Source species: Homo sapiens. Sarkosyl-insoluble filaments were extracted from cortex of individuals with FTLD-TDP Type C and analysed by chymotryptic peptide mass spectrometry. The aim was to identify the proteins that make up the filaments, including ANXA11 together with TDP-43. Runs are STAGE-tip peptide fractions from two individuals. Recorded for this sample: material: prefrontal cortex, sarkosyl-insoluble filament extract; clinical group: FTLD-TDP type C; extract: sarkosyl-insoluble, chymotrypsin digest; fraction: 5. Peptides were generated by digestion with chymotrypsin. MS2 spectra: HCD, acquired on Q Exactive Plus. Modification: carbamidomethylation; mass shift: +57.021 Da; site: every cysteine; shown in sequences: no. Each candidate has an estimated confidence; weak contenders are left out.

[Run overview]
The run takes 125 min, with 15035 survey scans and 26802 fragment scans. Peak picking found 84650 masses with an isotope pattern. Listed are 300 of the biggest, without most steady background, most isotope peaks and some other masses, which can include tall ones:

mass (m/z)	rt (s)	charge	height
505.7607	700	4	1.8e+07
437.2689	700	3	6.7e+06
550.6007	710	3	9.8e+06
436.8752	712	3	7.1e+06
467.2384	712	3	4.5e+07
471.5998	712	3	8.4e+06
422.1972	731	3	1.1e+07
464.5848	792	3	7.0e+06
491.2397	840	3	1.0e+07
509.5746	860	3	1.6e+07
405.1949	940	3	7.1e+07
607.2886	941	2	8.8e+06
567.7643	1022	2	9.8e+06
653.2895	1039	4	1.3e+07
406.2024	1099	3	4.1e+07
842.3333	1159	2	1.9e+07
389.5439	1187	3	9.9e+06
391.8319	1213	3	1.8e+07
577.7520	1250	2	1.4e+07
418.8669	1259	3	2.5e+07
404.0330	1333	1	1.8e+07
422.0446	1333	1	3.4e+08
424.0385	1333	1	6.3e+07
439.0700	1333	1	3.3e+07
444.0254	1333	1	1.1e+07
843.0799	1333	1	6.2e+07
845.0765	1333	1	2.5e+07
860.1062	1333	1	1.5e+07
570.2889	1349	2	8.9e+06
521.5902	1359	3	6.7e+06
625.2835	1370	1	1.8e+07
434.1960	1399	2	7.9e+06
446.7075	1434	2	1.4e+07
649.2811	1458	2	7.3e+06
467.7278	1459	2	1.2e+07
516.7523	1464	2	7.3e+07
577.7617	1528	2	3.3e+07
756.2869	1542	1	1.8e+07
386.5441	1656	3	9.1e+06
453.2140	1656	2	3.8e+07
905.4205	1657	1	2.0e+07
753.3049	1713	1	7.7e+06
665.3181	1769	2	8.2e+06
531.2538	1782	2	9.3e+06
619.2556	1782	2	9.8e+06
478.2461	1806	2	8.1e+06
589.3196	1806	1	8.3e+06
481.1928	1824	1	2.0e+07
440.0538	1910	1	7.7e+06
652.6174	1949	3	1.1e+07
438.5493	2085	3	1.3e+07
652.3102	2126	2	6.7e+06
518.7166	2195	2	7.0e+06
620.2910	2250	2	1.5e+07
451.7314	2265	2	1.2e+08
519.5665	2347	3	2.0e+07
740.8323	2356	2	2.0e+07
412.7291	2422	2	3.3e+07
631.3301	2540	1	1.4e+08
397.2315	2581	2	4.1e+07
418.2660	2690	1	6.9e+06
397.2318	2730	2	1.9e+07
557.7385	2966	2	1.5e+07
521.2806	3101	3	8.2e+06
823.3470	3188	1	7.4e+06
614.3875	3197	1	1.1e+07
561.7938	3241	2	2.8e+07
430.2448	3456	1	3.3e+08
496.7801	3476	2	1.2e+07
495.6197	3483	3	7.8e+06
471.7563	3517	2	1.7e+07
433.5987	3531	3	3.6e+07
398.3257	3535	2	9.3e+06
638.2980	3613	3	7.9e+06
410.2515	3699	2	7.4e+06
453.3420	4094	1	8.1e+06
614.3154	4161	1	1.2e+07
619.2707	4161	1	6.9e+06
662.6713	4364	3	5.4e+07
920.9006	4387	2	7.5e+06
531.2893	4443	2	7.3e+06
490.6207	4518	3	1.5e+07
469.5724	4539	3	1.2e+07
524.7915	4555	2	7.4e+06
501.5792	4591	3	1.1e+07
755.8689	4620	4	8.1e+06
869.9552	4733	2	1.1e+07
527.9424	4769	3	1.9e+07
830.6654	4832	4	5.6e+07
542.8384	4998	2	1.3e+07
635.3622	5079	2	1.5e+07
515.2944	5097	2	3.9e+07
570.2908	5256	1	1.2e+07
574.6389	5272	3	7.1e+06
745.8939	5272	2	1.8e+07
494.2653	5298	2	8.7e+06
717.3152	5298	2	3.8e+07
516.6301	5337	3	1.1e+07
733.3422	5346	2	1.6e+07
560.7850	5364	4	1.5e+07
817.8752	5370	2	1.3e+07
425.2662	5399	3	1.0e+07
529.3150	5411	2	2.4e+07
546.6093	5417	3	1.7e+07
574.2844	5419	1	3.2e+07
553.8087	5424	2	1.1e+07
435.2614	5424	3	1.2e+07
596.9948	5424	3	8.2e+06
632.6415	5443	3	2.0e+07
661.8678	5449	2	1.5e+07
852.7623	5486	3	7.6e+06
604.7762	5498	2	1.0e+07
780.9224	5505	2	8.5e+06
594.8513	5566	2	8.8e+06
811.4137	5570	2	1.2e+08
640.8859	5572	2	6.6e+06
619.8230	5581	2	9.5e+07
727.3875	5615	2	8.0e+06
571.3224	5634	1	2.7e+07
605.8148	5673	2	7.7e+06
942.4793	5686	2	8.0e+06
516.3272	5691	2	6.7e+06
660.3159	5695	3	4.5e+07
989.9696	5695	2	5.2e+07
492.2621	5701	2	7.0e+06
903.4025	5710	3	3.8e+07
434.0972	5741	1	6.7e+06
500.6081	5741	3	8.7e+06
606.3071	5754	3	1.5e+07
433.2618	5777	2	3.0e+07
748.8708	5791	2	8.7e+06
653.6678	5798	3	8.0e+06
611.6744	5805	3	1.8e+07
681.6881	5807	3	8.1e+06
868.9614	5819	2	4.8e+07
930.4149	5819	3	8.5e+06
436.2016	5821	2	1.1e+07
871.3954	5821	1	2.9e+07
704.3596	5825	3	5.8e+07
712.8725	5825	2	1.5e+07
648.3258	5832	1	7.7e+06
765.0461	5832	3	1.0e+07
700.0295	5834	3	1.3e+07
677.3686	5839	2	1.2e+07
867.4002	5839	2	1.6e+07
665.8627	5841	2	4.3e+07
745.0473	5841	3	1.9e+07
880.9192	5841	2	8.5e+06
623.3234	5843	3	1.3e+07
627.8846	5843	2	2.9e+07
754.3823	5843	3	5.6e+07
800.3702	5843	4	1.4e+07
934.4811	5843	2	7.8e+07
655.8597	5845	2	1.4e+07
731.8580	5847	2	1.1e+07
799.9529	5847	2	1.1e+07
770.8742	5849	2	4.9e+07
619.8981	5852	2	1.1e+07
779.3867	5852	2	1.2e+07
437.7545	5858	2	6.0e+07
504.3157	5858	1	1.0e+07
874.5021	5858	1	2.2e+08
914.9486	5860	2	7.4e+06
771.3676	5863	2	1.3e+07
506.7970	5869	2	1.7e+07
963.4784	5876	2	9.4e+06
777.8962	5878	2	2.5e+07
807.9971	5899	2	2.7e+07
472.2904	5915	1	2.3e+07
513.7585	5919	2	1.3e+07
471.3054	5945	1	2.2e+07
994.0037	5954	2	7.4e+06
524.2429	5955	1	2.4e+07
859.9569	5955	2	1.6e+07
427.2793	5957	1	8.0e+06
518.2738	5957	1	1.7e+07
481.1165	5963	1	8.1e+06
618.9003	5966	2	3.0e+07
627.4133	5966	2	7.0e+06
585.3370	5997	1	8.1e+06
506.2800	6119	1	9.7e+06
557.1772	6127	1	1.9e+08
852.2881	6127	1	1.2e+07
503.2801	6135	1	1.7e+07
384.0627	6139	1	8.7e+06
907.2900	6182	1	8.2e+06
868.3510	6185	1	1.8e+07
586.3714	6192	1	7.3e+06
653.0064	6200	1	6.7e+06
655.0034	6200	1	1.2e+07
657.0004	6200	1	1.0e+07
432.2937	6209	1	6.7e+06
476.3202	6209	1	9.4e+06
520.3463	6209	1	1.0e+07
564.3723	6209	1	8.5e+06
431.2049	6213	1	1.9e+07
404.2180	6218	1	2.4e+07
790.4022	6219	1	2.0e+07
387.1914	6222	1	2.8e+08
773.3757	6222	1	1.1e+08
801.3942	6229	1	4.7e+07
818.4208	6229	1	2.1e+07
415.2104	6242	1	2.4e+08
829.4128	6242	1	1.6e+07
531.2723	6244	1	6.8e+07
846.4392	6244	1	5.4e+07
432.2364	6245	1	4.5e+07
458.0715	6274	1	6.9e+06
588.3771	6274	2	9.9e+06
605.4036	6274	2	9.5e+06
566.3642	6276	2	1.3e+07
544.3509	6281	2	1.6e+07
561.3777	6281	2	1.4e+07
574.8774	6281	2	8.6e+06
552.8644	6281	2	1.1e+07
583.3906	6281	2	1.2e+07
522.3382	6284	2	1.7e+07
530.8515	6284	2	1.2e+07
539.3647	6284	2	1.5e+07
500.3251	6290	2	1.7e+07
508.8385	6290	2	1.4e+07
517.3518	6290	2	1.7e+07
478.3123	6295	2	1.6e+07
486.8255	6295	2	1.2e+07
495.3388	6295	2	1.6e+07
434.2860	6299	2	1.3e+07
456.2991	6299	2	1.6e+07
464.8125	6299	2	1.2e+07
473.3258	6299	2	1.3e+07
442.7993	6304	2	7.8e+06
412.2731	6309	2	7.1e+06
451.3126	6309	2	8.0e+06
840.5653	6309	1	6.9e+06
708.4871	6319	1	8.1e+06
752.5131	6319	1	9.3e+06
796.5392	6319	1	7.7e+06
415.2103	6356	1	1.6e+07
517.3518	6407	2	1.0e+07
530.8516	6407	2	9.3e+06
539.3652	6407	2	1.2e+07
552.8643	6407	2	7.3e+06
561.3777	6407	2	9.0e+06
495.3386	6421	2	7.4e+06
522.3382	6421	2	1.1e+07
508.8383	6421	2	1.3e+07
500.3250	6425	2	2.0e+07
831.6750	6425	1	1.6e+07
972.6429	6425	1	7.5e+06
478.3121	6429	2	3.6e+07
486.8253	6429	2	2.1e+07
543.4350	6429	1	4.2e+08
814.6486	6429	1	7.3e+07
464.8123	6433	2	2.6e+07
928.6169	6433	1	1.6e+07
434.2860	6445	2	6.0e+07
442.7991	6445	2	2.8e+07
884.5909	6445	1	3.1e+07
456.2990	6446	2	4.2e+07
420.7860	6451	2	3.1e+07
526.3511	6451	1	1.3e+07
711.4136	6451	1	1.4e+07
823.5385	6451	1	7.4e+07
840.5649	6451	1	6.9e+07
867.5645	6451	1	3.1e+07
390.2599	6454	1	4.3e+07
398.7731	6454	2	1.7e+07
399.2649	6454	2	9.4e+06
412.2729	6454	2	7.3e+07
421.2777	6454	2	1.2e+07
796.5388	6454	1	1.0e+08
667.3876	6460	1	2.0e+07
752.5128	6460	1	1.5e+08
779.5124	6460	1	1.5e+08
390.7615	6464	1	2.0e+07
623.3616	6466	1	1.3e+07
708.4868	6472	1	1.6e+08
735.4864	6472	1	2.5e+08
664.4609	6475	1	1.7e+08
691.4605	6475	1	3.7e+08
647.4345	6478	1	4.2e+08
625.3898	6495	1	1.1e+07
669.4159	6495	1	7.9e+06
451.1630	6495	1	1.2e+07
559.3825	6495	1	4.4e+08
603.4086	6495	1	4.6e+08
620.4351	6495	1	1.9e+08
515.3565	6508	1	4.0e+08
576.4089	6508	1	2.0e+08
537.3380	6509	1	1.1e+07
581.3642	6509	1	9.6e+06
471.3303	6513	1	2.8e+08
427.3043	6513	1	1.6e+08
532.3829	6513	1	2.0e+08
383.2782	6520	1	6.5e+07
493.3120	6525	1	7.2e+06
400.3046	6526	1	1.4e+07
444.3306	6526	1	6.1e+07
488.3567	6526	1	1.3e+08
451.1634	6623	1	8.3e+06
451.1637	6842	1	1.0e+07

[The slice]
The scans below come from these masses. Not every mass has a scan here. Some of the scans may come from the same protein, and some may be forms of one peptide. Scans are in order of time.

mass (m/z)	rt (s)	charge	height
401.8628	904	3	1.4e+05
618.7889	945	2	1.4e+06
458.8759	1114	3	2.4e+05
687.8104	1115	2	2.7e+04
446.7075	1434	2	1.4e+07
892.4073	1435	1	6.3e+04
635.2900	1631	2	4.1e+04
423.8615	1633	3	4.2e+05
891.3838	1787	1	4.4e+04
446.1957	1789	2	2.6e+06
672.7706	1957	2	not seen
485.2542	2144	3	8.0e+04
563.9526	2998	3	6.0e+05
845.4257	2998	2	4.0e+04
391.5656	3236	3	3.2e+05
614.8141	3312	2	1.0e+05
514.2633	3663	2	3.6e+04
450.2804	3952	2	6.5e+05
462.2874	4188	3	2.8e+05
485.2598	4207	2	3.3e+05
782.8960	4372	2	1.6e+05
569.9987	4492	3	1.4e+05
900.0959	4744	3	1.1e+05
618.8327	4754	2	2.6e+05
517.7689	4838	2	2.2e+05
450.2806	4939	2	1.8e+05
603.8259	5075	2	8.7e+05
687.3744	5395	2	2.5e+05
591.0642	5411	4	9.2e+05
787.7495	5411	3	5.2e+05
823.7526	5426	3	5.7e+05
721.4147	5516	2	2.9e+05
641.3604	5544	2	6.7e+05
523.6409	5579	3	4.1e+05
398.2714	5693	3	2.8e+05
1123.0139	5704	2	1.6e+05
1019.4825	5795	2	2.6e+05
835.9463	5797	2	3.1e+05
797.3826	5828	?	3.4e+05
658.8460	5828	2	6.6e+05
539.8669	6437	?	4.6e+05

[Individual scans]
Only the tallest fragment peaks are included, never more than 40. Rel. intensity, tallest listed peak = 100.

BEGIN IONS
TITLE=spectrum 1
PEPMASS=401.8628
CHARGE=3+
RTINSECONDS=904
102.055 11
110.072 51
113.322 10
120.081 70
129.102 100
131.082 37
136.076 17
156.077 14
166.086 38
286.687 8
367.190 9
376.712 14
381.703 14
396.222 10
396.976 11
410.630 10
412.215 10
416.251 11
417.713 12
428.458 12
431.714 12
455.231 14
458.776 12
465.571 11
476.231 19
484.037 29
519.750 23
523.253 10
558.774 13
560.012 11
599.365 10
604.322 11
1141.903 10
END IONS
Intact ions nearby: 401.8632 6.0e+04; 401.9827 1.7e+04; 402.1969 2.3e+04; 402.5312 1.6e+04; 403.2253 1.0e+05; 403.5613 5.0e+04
Peptide: no reliable match

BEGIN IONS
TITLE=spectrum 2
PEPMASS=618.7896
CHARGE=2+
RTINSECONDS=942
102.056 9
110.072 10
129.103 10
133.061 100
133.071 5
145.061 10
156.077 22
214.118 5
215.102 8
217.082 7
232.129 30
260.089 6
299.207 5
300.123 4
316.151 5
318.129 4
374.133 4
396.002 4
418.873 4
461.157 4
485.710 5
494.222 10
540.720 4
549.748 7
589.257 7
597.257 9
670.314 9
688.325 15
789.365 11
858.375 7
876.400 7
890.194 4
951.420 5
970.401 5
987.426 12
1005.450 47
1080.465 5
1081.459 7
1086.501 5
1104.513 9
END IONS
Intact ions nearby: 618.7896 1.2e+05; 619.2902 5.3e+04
Peptide: SGDNSKVTSEVN
Confidence: secure
Marked peaks: imm(E) 102.056; y1 133.061; b2 145.061; y2-H2O 214.118; y2-NH3 215.102; int(SE) 217.082; y2 232.129; b3 260.089; int(SEV) 316.151; int(TSE) 318.129; b4 374.133; b5 461.157; b10-H2O++ 494.222; b6 589.257; b7-H2O 670.314; b7 688.325; b8 789.365; b9 876.400; b10-H2O 987.426; b10 1005.450; b11-H2O 1086.501; b11 1104.513

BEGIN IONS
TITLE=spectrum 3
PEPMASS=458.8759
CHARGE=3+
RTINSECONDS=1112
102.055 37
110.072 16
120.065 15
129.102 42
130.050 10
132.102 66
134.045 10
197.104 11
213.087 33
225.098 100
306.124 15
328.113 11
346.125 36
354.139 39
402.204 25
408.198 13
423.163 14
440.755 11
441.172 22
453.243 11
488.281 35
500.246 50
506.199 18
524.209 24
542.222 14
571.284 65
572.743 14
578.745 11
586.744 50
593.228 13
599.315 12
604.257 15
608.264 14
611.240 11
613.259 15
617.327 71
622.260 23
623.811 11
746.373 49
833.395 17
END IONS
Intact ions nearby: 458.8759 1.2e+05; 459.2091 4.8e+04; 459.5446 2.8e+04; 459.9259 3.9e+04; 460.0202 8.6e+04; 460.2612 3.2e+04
Peptide: SHESTSEEREAL
Confidence: secure
Marked peaks: imm(E) 102.055; imm(H) 110.072; y1 132.102; a2 197.104; b2 225.098; b6-H2O++ 306.124; int(SEE-H2O) 328.113; int(SEE) 346.125; b3 354.139; y7-H2O++ 408.198; b4-H2O 423.163; b4 441.172; y4 488.281; b5-H2O 524.209; b5 542.222; b10++ 586.744; y5-H2O 599.315; b6-H2O 611.240; b11-H2O++ 613.259; y5 617.327; b11++ 622.260; y6 746.373; y7 833.395

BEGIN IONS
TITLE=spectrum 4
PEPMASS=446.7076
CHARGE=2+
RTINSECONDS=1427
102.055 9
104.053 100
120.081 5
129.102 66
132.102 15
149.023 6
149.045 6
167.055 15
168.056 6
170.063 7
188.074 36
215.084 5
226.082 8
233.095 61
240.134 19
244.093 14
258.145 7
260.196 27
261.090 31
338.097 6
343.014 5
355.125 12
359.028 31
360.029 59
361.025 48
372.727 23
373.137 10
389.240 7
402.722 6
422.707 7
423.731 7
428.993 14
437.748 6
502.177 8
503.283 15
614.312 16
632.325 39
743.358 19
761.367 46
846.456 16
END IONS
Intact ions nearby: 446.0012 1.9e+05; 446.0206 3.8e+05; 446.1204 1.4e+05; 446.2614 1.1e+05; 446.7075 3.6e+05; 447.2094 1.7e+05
Peptide: MEENEKL
Confidence: secure
Marked peaks: imm(E) 102.055; imm(M) 104.053; y1 132.102; int(EN-H2O) 226.082; a2 233.095; int(EK-H2O) 240.134; int(EN) 244.093; int(EK) 258.145; y2 260.196; b2 261.090; int(EEN-H2O) 355.125; int(EEN) 373.137; y3 389.240; int(EENE) 502.177; y4 503.283; y5-H2O 614.312; y5 632.325; y6-H2O 743.358; y6 761.367

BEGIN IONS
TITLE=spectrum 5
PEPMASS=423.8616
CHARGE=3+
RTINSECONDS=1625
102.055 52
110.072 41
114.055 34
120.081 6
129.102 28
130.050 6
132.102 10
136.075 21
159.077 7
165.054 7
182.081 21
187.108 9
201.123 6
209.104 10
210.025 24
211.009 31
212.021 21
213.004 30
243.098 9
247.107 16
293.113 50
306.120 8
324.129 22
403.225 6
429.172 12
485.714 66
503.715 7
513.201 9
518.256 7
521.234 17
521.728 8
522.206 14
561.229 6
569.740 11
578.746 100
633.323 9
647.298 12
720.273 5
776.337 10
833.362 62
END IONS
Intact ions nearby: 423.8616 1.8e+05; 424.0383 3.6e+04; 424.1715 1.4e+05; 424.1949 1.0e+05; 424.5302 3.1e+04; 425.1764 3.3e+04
Peptide: LDAHGEEDRDL
Confidence: secure
Marked peaks: imm(E) 102.055; imm(H) 110.072; y1 132.102; a2 201.123; int(AH) 209.104; int(DAH) 324.129; y3 403.225; y8++ 485.714; b9-NH3++ 503.715; y4 518.256; y9++ 521.234; b10-NH3++ 561.229; b10++ 569.740; y10++ 578.746; y5 647.298; y6 776.337; y7 833.362

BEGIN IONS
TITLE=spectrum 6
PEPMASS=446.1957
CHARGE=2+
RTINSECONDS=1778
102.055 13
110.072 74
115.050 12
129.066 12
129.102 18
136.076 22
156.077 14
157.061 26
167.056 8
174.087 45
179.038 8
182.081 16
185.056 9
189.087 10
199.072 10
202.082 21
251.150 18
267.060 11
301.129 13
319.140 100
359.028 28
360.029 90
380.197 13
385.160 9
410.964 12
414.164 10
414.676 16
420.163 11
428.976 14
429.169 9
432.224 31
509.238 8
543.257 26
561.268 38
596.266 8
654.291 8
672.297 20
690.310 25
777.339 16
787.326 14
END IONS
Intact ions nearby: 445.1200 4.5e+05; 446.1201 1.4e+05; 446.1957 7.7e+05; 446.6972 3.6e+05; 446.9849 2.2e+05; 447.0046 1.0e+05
Peptide: NSEEIHY
Confidence: secure
Marked peaks: imm(E) 102.055; imm(H) 110.072; imm(Y) 136.076; a2 174.087; y1 182.081; b2-NH3 185.056; b2 202.082; int(IH) 251.150; y2-H2O 301.129; y2 319.140; y3 432.224; int(EEIH) 509.238; y4-H2O 543.257; y4 561.268; y5-H2O 672.297; y5 690.310; y6 777.339

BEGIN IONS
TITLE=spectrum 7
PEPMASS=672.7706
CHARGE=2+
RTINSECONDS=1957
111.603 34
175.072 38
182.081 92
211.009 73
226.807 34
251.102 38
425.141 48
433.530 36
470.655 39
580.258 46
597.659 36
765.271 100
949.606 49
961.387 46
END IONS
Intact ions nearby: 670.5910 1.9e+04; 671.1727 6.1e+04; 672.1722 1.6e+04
Peptide: HDGDPNEPVSDY
Confidence: probable
Marked peaks: y1 182.081; b4 425.141; y5 580.258; b7 765.271; b9 961.387

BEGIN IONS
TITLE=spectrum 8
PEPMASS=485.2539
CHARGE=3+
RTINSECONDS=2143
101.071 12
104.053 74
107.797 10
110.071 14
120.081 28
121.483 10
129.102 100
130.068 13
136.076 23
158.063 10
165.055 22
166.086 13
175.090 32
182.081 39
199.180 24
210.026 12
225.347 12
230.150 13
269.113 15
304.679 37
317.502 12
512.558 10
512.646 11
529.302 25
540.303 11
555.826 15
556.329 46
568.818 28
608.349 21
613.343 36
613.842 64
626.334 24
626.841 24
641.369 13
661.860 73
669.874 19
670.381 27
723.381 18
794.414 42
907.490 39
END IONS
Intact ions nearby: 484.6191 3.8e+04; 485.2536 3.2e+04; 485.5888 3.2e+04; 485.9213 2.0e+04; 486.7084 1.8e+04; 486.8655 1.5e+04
Peptide: MADTKIADSKRAF
Confidence: secure
Marked peaks: imm(M) 104.053; imm(F) 120.081; y1 166.086; a2 175.090; y5++ 304.679; y10++ 568.818; y5 608.349; y11++ 626.334; y11++ 13C 626.841; y12++ 661.860; y6 723.381; y7 794.414; y8 907.490

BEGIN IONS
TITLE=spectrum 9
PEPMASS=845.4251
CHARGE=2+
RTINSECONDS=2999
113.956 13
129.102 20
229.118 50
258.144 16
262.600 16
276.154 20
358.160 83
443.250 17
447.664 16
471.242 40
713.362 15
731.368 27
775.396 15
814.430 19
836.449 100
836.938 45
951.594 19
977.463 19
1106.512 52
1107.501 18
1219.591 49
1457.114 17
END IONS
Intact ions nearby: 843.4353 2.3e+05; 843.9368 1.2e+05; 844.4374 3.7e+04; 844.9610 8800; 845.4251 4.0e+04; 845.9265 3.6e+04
Peptide: LDELICHIGSLASVY
Confidence: probable
Marked peaks: b2 229.118; int(IGS) 258.144; b3 358.160; a4 443.250; b4 471.242; y13++ 731.368; y10 1106.512; y11 1219.591

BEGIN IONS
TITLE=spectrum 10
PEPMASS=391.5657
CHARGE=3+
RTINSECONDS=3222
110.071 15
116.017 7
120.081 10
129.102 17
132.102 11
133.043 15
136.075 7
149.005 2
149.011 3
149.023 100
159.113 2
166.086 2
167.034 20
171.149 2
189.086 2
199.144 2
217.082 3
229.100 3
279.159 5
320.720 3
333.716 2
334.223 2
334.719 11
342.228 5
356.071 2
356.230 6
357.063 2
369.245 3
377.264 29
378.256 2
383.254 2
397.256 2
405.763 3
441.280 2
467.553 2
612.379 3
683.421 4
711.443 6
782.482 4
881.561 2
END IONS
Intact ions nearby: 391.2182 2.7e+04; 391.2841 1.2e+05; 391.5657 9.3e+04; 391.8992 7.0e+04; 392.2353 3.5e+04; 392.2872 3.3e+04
Peptide: KAKGVQVVACL
Confidence: probable
Marked peaks: y1 132.102; imm(C(cam)) 133.043; b7++ 356.230; b8-NH3++ 397.256; b8++ 405.763; b9++ 441.280; b6 612.379; b7 711.443; b9 881.561

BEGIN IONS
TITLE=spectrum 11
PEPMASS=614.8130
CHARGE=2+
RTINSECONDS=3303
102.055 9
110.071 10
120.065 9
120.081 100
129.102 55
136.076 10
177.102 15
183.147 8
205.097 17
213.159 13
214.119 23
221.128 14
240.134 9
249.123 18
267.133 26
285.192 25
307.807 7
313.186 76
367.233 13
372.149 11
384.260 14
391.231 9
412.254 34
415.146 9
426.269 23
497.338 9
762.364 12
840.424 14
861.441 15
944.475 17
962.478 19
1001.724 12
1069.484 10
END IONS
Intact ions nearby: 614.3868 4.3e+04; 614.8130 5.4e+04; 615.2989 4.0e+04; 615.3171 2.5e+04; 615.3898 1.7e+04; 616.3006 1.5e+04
Peptide: KVYNEAGVTFT
Confidence: secure
Marked peaks: y1-H2O 102.055; y1 120.065; imm(F) 120.081; imm(Y) 136.076; y2-H2O 249.123; y2 267.133; int(NEAG) 372.149; b3 391.231; b7 762.364; b8 861.441; b9-H2O 944.475; b9 962.478

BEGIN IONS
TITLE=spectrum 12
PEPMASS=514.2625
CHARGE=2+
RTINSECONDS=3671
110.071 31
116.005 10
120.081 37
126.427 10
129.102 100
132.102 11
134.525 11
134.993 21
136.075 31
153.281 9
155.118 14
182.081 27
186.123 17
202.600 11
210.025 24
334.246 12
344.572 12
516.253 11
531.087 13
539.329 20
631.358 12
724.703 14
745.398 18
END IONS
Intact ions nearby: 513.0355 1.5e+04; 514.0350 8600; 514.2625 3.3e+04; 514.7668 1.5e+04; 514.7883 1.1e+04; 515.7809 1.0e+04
Peptide: unidentified

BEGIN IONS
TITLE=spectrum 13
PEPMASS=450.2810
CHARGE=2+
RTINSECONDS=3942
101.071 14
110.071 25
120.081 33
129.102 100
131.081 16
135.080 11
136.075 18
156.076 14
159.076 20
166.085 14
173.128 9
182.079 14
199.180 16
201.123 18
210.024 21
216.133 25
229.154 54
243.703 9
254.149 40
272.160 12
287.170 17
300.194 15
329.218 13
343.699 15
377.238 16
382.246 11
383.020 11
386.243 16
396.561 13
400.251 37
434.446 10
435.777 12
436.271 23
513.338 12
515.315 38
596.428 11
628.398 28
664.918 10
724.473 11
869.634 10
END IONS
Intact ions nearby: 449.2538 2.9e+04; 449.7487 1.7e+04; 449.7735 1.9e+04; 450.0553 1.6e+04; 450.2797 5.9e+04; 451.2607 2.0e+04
Peptide: ASLISKAPL
Confidence: secure
Marked peaks: a2 131.081; b2 159.076; y2 229.154; b3-H2O 254.149; b3 272.160; int(SKA) 287.170; y3 300.194; int(ISK) 329.218; int(ISKA) 400.251; y5 515.315; y6 628.398

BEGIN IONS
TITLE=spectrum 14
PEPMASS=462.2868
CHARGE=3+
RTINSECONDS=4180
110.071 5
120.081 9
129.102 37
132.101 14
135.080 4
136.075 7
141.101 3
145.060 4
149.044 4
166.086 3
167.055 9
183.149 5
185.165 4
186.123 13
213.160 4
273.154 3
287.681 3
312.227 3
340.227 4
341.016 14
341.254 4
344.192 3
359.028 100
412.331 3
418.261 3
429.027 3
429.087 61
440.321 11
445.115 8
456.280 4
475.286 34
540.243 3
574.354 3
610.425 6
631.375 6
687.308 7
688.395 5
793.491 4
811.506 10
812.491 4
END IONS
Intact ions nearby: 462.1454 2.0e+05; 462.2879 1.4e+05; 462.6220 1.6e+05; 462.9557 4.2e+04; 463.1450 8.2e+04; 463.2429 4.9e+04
Peptide: KLVVLGSGGVGKSAL
Confidence: secure
Marked peaks: y1 132.101; int(GKS) 273.154; y6++ 287.681; int(LVV) 312.227; b7-H2O++ 340.227; b3 341.254; int(GKSA) 344.192; y4 418.261; b4 440.321; precursor-H2O+++ 456.280; y5 475.286; y6 574.354; b6 610.425; y7 631.375; y8 688.395; b9-H2O 793.491; b9 811.506

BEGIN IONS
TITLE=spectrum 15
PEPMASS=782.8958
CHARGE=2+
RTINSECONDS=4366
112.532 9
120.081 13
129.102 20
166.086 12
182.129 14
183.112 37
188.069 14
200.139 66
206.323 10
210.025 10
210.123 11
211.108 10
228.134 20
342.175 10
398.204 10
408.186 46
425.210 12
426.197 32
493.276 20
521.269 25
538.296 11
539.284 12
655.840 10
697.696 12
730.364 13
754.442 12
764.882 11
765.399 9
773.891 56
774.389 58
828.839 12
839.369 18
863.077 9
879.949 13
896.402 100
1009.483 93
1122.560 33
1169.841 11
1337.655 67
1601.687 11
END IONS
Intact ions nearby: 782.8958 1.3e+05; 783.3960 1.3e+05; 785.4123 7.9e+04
Peptide: QVGGTIIGSARCQAF
Confidence: secure
Marked peaks: imm(F) 120.081; y1 166.086; a2 200.139; b2-H2O 210.123; b2-NH3 211.108; b2 228.134; b4 342.175; b5-H2O 425.210; b5-NH3 426.197; b6-H2O 538.296; b6-NH3 539.284; b13-H2O++ 655.840; precursor-H2O++ 773.891; precursor-NH3++ 774.389; y7 839.369; y8 896.402; y9 1009.483; y10 1122.560; y13 1337.655

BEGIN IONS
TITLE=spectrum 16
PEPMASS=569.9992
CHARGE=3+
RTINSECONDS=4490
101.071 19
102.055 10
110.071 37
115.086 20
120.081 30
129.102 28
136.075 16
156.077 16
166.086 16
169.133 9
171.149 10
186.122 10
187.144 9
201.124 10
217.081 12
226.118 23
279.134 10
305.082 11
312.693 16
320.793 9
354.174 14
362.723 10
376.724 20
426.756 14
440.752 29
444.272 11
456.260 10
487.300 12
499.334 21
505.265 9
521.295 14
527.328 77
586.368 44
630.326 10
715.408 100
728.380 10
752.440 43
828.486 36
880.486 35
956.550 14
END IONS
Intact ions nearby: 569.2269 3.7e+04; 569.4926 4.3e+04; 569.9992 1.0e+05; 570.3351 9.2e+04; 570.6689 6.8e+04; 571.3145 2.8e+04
Peptide: TIRGVPQQIEVARQL
Confidence: secure
Marked peaks: imm(Q) 101.071; imm(E) 102.055; b3++ 186.122; a2 187.144; int(PQ) 226.118; b6++ 312.693; int(PQQ) 354.174; b7++ 376.724; b8++ 440.752; y4 487.300; a5 499.334; b5 527.328; y5 586.368; y6 715.408; b7 752.440; y7 828.486; b8 880.486; y8 956.550

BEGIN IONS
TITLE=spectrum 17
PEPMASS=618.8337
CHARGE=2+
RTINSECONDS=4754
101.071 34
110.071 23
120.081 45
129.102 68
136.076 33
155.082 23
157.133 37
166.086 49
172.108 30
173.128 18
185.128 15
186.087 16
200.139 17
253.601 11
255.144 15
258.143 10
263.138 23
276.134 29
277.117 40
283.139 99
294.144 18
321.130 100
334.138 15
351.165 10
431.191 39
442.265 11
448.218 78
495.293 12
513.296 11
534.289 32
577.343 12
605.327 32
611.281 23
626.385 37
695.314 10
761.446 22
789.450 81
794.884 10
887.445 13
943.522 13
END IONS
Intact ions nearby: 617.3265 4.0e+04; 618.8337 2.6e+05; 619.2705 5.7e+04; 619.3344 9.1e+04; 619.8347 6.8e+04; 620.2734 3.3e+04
Peptide: ALAKELYPGQF
Confidence: secure
Marked peaks: imm(Q) 101.071; imm(F) 120.081; imm(Y) 136.076; int(PG) 155.082; a2 157.133; y1 166.086; b2 185.128; int(GQ) 186.087; int(AK) 200.139; int(KE) 258.143; y2-H2O 276.134; y2-NH3 277.117; int(PGQ) 283.139; y2 294.144; y3-NH3 334.138; y3 351.165; y4-NH3 431.191; int(LAKE) 442.265; y4 448.218; b5-H2O 495.293; b5 513.296; int(KELY) 534.289; y5 611.281; b6 626.385; b7 789.450; b9 943.522

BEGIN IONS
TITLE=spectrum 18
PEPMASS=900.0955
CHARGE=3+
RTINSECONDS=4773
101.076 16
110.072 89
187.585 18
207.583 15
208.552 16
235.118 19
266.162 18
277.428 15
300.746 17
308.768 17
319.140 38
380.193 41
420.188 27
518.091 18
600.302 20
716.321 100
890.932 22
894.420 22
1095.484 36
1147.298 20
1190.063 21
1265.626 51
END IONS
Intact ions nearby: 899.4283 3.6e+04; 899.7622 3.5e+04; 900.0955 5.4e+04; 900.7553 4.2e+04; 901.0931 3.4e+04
Peptide: unidentified

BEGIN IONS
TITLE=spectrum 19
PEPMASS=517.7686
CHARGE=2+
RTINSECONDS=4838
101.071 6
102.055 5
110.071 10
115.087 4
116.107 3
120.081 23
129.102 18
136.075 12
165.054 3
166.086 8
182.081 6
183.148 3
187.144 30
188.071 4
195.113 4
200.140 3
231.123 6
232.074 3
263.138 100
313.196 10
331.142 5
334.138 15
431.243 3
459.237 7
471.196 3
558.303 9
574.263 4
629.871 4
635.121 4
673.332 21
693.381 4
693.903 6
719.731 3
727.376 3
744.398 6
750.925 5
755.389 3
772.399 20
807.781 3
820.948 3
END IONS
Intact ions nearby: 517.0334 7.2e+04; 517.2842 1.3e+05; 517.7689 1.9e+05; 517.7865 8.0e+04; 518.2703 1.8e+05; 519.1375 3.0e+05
Peptide: KCAVVDVPF
Confidence: secure
Marked peaks: imm(F) 120.081; y1 166.086; int(CA) 232.074; y2 263.138; int(CAV) 331.142; a4 431.243; b4 459.237; b5 558.303; b6 673.332; b7 772.399

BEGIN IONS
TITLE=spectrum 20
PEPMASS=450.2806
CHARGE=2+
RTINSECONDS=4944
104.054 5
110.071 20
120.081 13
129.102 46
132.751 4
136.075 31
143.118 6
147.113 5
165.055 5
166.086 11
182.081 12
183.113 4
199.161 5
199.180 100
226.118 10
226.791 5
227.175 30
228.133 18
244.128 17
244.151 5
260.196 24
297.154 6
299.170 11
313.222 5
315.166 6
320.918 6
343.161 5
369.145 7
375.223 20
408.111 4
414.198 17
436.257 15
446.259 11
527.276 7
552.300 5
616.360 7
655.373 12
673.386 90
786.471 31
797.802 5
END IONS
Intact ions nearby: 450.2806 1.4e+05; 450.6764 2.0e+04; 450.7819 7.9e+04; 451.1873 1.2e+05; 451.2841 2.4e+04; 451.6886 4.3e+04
Peptide: ILGGLADKL
Confidence: secure
Marked peaks: a2 199.180; b2 227.175; int(LGG) 228.133; int(DK) 244.128; y2 260.196; int(GGLA) 299.170; int(ADK) 315.166; y3 375.223; y4 446.259; y6 616.360; y7-H2O 655.373; y7 673.386; y8 786.471

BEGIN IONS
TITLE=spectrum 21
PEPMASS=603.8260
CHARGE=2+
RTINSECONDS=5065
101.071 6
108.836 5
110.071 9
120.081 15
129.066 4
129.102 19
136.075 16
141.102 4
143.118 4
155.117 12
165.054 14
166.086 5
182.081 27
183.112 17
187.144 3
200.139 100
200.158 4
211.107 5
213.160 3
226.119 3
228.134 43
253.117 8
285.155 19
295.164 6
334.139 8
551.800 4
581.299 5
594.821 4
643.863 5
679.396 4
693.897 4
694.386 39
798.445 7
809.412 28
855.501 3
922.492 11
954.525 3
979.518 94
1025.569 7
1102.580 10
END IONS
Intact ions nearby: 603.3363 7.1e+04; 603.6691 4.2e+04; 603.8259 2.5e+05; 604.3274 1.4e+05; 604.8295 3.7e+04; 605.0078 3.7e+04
Peptide: NLGLDLRTAAY
Confidence: secure
Marked peaks: imm(Y) 136.075; y1 182.081; a2 200.139; b2-NH3 211.107; b2 228.134; y2 253.117; b3 285.155; y5 581.299; precursor-H2O++ 594.821; y6 694.386; y7 809.412; y8 922.492; b9 954.525; y9 979.518; b10 1025.569

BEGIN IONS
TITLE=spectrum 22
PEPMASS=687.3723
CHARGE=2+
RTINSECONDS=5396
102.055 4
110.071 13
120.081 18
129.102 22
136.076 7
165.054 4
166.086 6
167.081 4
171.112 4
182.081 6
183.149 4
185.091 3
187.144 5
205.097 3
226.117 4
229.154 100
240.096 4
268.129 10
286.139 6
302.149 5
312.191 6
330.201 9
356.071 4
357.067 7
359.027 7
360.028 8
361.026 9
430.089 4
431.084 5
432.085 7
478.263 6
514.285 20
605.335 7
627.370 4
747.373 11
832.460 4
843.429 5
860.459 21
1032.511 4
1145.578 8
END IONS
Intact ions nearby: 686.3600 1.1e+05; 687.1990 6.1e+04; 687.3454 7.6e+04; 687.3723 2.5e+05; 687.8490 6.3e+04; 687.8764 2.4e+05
Peptide: NKNSFGVIPSTPL
Confidence: probable
Marked peaks: imm(F) 120.081; int(PS-H2O) 167.081; int(PS) 185.091; int(FG) 205.097; b2-NH3 226.117; y2 229.154; int(PST-H2O) 268.129; int(PST) 286.139; y3-H2O 312.191; y3 330.201; y5 514.285; y6 627.370; b7 747.373; a8 832.460; b8-NH3 843.429; b8 860.459; b11 1145.578

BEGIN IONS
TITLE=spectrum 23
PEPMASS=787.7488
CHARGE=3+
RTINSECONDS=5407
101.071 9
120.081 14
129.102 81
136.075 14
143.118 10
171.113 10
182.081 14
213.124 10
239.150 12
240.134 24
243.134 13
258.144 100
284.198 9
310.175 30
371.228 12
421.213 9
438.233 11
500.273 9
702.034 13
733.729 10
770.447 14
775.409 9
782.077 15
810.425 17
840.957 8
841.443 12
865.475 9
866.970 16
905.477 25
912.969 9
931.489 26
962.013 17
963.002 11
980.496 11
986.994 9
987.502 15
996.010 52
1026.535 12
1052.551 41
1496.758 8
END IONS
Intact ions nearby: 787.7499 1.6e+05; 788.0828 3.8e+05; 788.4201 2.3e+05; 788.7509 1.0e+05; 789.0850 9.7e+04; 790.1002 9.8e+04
Peptide: SGLLEELARNGQIDKEAVQKY
Confidence: secure
Marked peaks: imm(Q) 101.071; imm(Y) 136.075; int(GL-CO) 143.118; int(GL) 171.113; y1 182.081; b3-H2O 240.134; int(LE) 243.134; b3 258.144; int(GLL) 284.198; y2 310.175; b4 371.228; y3 438.233; b5 500.273; y18+++ 702.034; precursor-NH3+++ 782.077; y14++ 810.425; y7 865.475; y15++ 866.970; b17++ 912.969; y16++ 931.489; y8 980.496; y17-NH3++ 987.502; y17++ 996.010; b19++ 1026.535; y18++ 1052.551; b14 1496.758

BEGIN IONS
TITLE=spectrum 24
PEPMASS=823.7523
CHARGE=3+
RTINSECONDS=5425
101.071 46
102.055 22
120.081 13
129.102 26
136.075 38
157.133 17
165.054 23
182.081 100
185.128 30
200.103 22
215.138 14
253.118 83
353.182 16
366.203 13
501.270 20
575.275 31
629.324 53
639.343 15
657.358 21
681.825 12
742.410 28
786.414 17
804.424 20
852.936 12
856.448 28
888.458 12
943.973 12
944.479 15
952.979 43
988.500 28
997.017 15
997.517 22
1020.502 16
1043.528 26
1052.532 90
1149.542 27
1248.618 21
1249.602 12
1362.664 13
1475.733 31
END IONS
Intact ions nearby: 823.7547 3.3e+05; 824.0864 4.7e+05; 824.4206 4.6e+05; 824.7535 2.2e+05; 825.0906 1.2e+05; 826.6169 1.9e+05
Peptide: ELQKSAFSEEVNIKTAEAQLAY
Confidence: secure
Marked peaks: imm(Q) 101.071; a1 102.055; imm(F) 120.081; imm(Y) 136.075; int(LA-CO) 157.133; y1 182.081; int(LA) 185.128; int(AQ) 200.103; a2 215.138; y2 253.118; b3-H2O 353.182; y3 366.203; b10++ 575.275; b6-H2O 639.343; b6 657.358; b12++ 681.825; b7-H2O 786.414; b7 804.424; b15++ 852.936; b16++ 888.458; b17-H2O++ 943.973; b17-NH3++ 944.479; b17++ 952.979; b18++ 988.500; b9 1020.502; b19-H2O++ 1043.528; b19++ 1052.532; b10 1149.542; b11 1248.618; b12 1362.664; b13 1475.733

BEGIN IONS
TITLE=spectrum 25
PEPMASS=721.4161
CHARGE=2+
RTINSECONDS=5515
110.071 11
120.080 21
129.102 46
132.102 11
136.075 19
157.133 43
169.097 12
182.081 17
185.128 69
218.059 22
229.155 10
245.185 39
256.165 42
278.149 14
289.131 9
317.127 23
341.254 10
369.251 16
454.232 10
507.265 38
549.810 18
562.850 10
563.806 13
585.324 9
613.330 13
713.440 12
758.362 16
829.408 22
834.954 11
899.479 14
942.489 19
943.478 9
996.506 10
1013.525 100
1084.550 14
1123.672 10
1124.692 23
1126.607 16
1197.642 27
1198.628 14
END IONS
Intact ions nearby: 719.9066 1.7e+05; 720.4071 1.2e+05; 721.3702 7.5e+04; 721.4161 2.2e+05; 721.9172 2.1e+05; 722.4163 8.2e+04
Peptide: LAAISEKDANIALL
Confidence: secure
Marked peaks: y1 132.102; a2 157.133; b2 185.128; y2 245.185; b3 256.165; a4 341.254; b4 369.251; b10++ 507.265; b11++ 563.806; b6 585.324; b9 899.479; b10 1013.525; b11 1126.607; b12 1197.642

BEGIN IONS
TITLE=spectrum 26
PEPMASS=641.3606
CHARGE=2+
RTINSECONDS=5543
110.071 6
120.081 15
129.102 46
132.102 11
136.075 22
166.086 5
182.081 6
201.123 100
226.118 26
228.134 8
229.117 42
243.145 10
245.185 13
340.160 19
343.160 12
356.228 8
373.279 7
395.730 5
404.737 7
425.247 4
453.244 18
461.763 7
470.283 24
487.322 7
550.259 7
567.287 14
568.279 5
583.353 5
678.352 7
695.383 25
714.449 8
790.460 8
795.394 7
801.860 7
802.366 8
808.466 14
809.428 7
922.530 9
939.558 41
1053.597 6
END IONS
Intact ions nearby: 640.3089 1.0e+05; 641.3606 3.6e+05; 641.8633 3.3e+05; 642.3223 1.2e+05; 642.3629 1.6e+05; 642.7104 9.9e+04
Peptide: DLNPQNINKLL
Confidence: secure
Marked peaks: y1 132.102; a2 201.123; int(PQ) 226.118; int(LN) 228.134; b2 229.117; int(NK) 243.145; y2 245.185; int(NPQ) 340.160; b3 343.160; int(INK) 356.228; y3 373.279; int(LNPQ) 453.244; y8++ 470.283; y4 487.322; b5-H2O 550.259; int(PQNIN) 567.287; int(PQNINK) 695.383; y6 714.449; b7 795.394; y8-NH3 922.530; y8 939.558; y9 1053.597

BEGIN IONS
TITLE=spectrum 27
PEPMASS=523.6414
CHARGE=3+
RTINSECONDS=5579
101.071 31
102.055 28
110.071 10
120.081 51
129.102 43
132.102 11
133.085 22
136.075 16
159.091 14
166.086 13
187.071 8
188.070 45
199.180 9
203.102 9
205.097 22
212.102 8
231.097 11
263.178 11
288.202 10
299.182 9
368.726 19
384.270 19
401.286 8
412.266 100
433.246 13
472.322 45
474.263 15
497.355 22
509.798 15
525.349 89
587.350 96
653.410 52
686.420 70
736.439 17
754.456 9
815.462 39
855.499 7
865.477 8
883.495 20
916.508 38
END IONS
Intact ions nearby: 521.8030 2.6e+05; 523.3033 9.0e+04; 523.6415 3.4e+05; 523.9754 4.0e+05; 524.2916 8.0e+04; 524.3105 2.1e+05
Peptide: RAAILQTEVDALRL
Confidence: secure
Marked peaks: imm(Q) 101.071; imm(E) 102.055; y1 132.102; int(DA) 187.071; int(TE-CO) 203.102; int(TE) 231.097; b5++ 263.178; y2 288.202; b3 299.182; b7-H2O++ 368.726; a4 384.270; y3 401.286; b4 412.266; b8-H2O++ 433.246; y4 472.322; a5 497.355; b5 525.349; y5 587.350; b6 653.410; y6 686.420; b7-H2O 736.439; b7 754.456; y7 815.462; a8 855.499; b8 883.495; y8 916.508

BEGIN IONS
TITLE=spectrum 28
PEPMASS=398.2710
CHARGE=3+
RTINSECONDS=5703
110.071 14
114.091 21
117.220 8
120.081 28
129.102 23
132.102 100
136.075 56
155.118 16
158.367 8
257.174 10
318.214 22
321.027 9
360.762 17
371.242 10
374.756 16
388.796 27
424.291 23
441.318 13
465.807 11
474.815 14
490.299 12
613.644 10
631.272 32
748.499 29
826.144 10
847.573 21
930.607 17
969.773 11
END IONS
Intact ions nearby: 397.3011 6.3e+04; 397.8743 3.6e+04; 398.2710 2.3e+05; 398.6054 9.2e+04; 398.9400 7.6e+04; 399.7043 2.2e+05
Peptide: KKLAPPLVTLL
Confidence: secure
Marked peaks: y1-H2O 114.091; b2++ 129.102; y1 132.102; b6++ 318.214; b7++ 374.756; b8++ 424.291; b4 441.318; b9-H2O++ 465.807; b9++ 474.815; b7 748.499; b8 847.573; b9-H2O 930.607

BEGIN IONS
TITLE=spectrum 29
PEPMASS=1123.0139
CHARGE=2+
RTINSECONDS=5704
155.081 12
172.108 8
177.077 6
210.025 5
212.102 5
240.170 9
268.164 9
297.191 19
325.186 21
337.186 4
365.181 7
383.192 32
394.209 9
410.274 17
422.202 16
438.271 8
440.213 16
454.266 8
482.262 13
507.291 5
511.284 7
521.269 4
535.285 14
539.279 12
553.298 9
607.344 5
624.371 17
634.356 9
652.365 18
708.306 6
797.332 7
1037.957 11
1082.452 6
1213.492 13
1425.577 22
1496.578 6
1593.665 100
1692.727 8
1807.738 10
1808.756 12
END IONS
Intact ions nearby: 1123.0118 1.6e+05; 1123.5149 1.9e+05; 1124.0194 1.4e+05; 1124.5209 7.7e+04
Peptide: IGPGIDVPAPDMSTGEREMSW
Confidence: secure
Marked peaks: int(GP) 155.081; int(GPG) 212.102; a3 240.170; b3 268.164; a4 297.191; b4 325.186; int(PGID) 383.192; a5 410.274; b5 438.271; int(PGIDV) 482.262; b6-H2O 535.285; b6 553.298; a7 624.371; b7-H2O 634.356; b7 652.365; y5 708.306; y14++ 797.332; y19++ 1037.957; y9 1082.452; y10 1213.492; y12 1425.577; y14 1593.665; y15 1692.727; y16 1807.738; y16 13C 1808.756

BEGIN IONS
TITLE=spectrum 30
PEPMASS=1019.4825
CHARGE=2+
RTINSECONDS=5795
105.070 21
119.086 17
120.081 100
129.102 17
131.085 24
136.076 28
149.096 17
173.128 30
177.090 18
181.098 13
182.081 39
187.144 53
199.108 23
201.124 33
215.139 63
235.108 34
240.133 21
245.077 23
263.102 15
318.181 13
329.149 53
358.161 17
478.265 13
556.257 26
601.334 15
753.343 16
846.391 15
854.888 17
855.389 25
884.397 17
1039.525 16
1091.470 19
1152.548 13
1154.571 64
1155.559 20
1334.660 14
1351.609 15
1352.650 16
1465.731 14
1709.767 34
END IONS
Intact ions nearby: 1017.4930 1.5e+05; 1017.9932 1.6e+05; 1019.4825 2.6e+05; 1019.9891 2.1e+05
Peptide: VTGTFIEKYDPTIEDFY
Confidence: probable
Marked peaks: imm(F) 120.081; imm(Y) 136.076; a2 173.128; int(PT-H2O) 181.098; y1 182.081; int(TI-CO) 187.144; int(PT) 199.108; b2 201.124; int(TI) 215.139; int(DF-CO) 235.108; b3-H2O 240.133; int(ED) 245.077; int(DF) 263.102; y2 329.149; int(IED) 358.161; int(PTIED) 556.257; b6-H2O 601.334; y7 884.397; b9 1039.525; b10 1154.571; b12-H2O 1334.660; b12 1352.650; b13 1465.731

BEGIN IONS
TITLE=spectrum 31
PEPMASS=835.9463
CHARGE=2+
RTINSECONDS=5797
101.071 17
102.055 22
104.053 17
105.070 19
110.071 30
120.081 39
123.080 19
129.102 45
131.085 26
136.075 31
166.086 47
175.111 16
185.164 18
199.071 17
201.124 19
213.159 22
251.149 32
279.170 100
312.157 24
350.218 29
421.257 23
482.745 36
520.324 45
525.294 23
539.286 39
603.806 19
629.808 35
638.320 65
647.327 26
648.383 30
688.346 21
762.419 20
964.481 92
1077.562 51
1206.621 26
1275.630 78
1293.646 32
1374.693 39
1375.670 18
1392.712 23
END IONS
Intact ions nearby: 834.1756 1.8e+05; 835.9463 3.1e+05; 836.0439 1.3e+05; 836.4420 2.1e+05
Peptide: LHVAVQNSDIESVLF
Confidence: probable
Marked peaks: imm(Q) 101.071; imm(E) 102.055; imm(H) 110.071; imm(F) 120.081; y1 166.086; int(VL-CO) 185.164; int(VL) 213.159; b2 251.149; y2 279.170; b3 350.218; b4 421.257; b9++ 482.745; b5 520.324; b10++ 539.286; b11++ 603.806; b12-H2O++ 638.320; b12++ 647.327; b6 648.383; b13-NH3++ 688.346; b7 762.419; b9 964.481; b10 1077.562; b11 1206.621; b12-H2O 1275.630; b12 1293.646; b13-H2O 1374.693; b13-NH3 1375.670; b13 1392.712

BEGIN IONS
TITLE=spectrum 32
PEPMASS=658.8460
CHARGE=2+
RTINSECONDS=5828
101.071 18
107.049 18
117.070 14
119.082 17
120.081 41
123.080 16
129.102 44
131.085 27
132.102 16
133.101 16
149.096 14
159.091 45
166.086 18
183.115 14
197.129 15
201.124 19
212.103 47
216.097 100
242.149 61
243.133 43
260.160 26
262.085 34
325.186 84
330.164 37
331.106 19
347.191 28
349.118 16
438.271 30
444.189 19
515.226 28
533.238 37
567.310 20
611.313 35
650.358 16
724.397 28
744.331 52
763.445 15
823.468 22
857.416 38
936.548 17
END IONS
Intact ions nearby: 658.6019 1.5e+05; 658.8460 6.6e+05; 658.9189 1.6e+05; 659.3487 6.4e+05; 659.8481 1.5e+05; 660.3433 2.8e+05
Peptide: TCSLAPNIISQL
Confidence: secure
Marked peaks: imm(Q) 101.071; y1 132.102; y2-H2O 242.149; y2-NH3 243.133; y2 260.160; b2 262.085; int(PNI) 325.186; y3-NH3 330.164; b3-H2O 331.106; y3 347.191; b3 349.118; int(PNII) 438.271; b4-H2O 444.189; b5-H2O 515.226; b5 533.238; b7 744.331; b8 857.416

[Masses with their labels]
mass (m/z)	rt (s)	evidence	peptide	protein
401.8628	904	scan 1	unknown	-
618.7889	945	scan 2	SGDNSKVTSEVN	FLOT2
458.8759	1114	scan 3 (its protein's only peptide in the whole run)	SHESTSEEREAL	TBC1D16 (rests on one peptide)
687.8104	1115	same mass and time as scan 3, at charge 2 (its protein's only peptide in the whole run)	SHESTSEEREAL	TBC1D16 (rests on one peptide)
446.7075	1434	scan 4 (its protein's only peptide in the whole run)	MEENEKL	BCAP29 (rests on one peptide)
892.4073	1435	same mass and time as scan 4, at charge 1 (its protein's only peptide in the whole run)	MEENEKL	BCAP29 (rests on one peptide)
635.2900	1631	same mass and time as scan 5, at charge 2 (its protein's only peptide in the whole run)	LDAHGEEDRDL	UBR3 (rests on one peptide)
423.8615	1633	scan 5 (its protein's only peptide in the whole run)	LDAHGEEDRDL	UBR3 (rests on one peptide)
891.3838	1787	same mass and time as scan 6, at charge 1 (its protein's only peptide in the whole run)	NSEEIHY	GNPAT (rests on one peptide)
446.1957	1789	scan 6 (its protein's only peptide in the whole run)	NSEEIHY	GNPAT (rests on one peptide)
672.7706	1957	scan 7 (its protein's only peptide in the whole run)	HDGDPNEPVSDY	PTPN11 (rests on one peptide)
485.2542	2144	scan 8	MADTKIADSKRAF	FLOT2
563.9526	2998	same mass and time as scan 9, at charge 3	LDELICHIGSLASVY	AP2B1
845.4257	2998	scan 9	LDELICHIGSLASVY	AP2B1
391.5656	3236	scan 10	KAKGVQVVACL	PRDX5
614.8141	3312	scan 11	KVYNEAGVTFT	GLUD1
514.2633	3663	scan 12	unknown	-
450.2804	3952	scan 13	ASLISKAPL	SIRT2
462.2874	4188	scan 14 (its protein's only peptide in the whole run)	KLVVLGSGGVGKSAL	RAP1A (or a close relative) (rests on one peptide)
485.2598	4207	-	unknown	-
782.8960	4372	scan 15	QVGGTIIGSARCQAF	PFKP
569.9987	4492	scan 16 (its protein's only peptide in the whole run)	TIRGVPQQIEVARQL	FUBP3 (rests on one peptide)
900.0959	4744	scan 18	unknown	-
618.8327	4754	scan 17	ALAKELYPGQF	SIRT2
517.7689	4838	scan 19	KCAVVDVPF	GLUD1 (or a close relative)
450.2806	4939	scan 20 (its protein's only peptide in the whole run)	ILGGLADKL	SV2B (rests on one peptide)
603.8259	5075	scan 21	NLGLDLRTAAY	GLUD1 (or a close relative)
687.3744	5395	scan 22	NKNSFGVIPSTPL	AP2B1
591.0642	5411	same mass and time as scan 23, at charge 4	SGLLEELARNGQIDKEAVQKY	PFKP
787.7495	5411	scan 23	SGLLEELARNGQIDKEAVQKY	PFKP
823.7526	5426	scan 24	ELQKSAFSEEVNIKTAEAQLAY	FLOT2
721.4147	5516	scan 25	LAAISEKDANIALL	ERC2 (or a close relative)
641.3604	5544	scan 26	DLNPQNINKLL	AP2B1
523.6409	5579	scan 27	RAAILQTEVDALRL	ERC2 (or a close relative)
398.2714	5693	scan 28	KKLAPPLVTLL	AP2B1 (or a close relative)
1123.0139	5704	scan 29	IGPGIDVPAPDMSTGEREMSW	GLUD1
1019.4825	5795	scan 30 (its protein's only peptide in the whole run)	VTGTFIEKYDPTIEDFY	RAP2A (or a close relative) (rests on one peptide)
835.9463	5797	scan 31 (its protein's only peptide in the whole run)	LHVAVQNSDIESVLF	ANKFY1 (rests on one peptide)
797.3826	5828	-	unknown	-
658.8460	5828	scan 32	TCSLAPNIISQL	PRDX5
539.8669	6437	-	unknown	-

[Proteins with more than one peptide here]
- Scans 2, 8 and 24: 3 peptides of Flotillin-2 (FLOT2, Q14254). These scans cover residues 207-241 and 385-396 of its 428 residues.
- Scans 9, 22, 26 and 28: 4 peptides of AP-2 complex subunit beta (AP2B1, P63010). These scans cover residues 198-208, 282-292, 560-574 and 758-770 of its 937 residues. 1 of the peptides could also come from a close relative.
- Scans 10 and 32: 2 peptides of Peroxiredoxin-5, mitochondrial (PRDX5, P30044). These scans cover residues 116-126 and 203-214 of its 214 residues.
- Scans 11, 19, 21 and 29: 4 peptides of Glutamate dehydrogenase 1, mitochondrial (GLUD1, P00367). These scans cover residues 171-179, 215-235, 529-539 and 548-558 of its 558 residues. 2 of the peptides could also come from a close relative.
- Scans 13 and 17: 2 peptides of NAD-dependent protein deacetylase sirtuin-2 (SIRT2, Q8IXJ6). These scans cover residues 133-143 and 270-278 of its 389 residues.
- Scans 15 and 23: 2 peptides of ATP-dependent 6-phosphofructokinase, platelet type (PFKP, Q01813). These scans cover residues 87-101 and 142-162 of its 784 residues.
- Scans 25 and 27: 2 peptides of ERC protein 2 (ERC2, O15083). These scans cover residues 484-497 and 860-873 of its 957 residues. Each could also come from a close relative.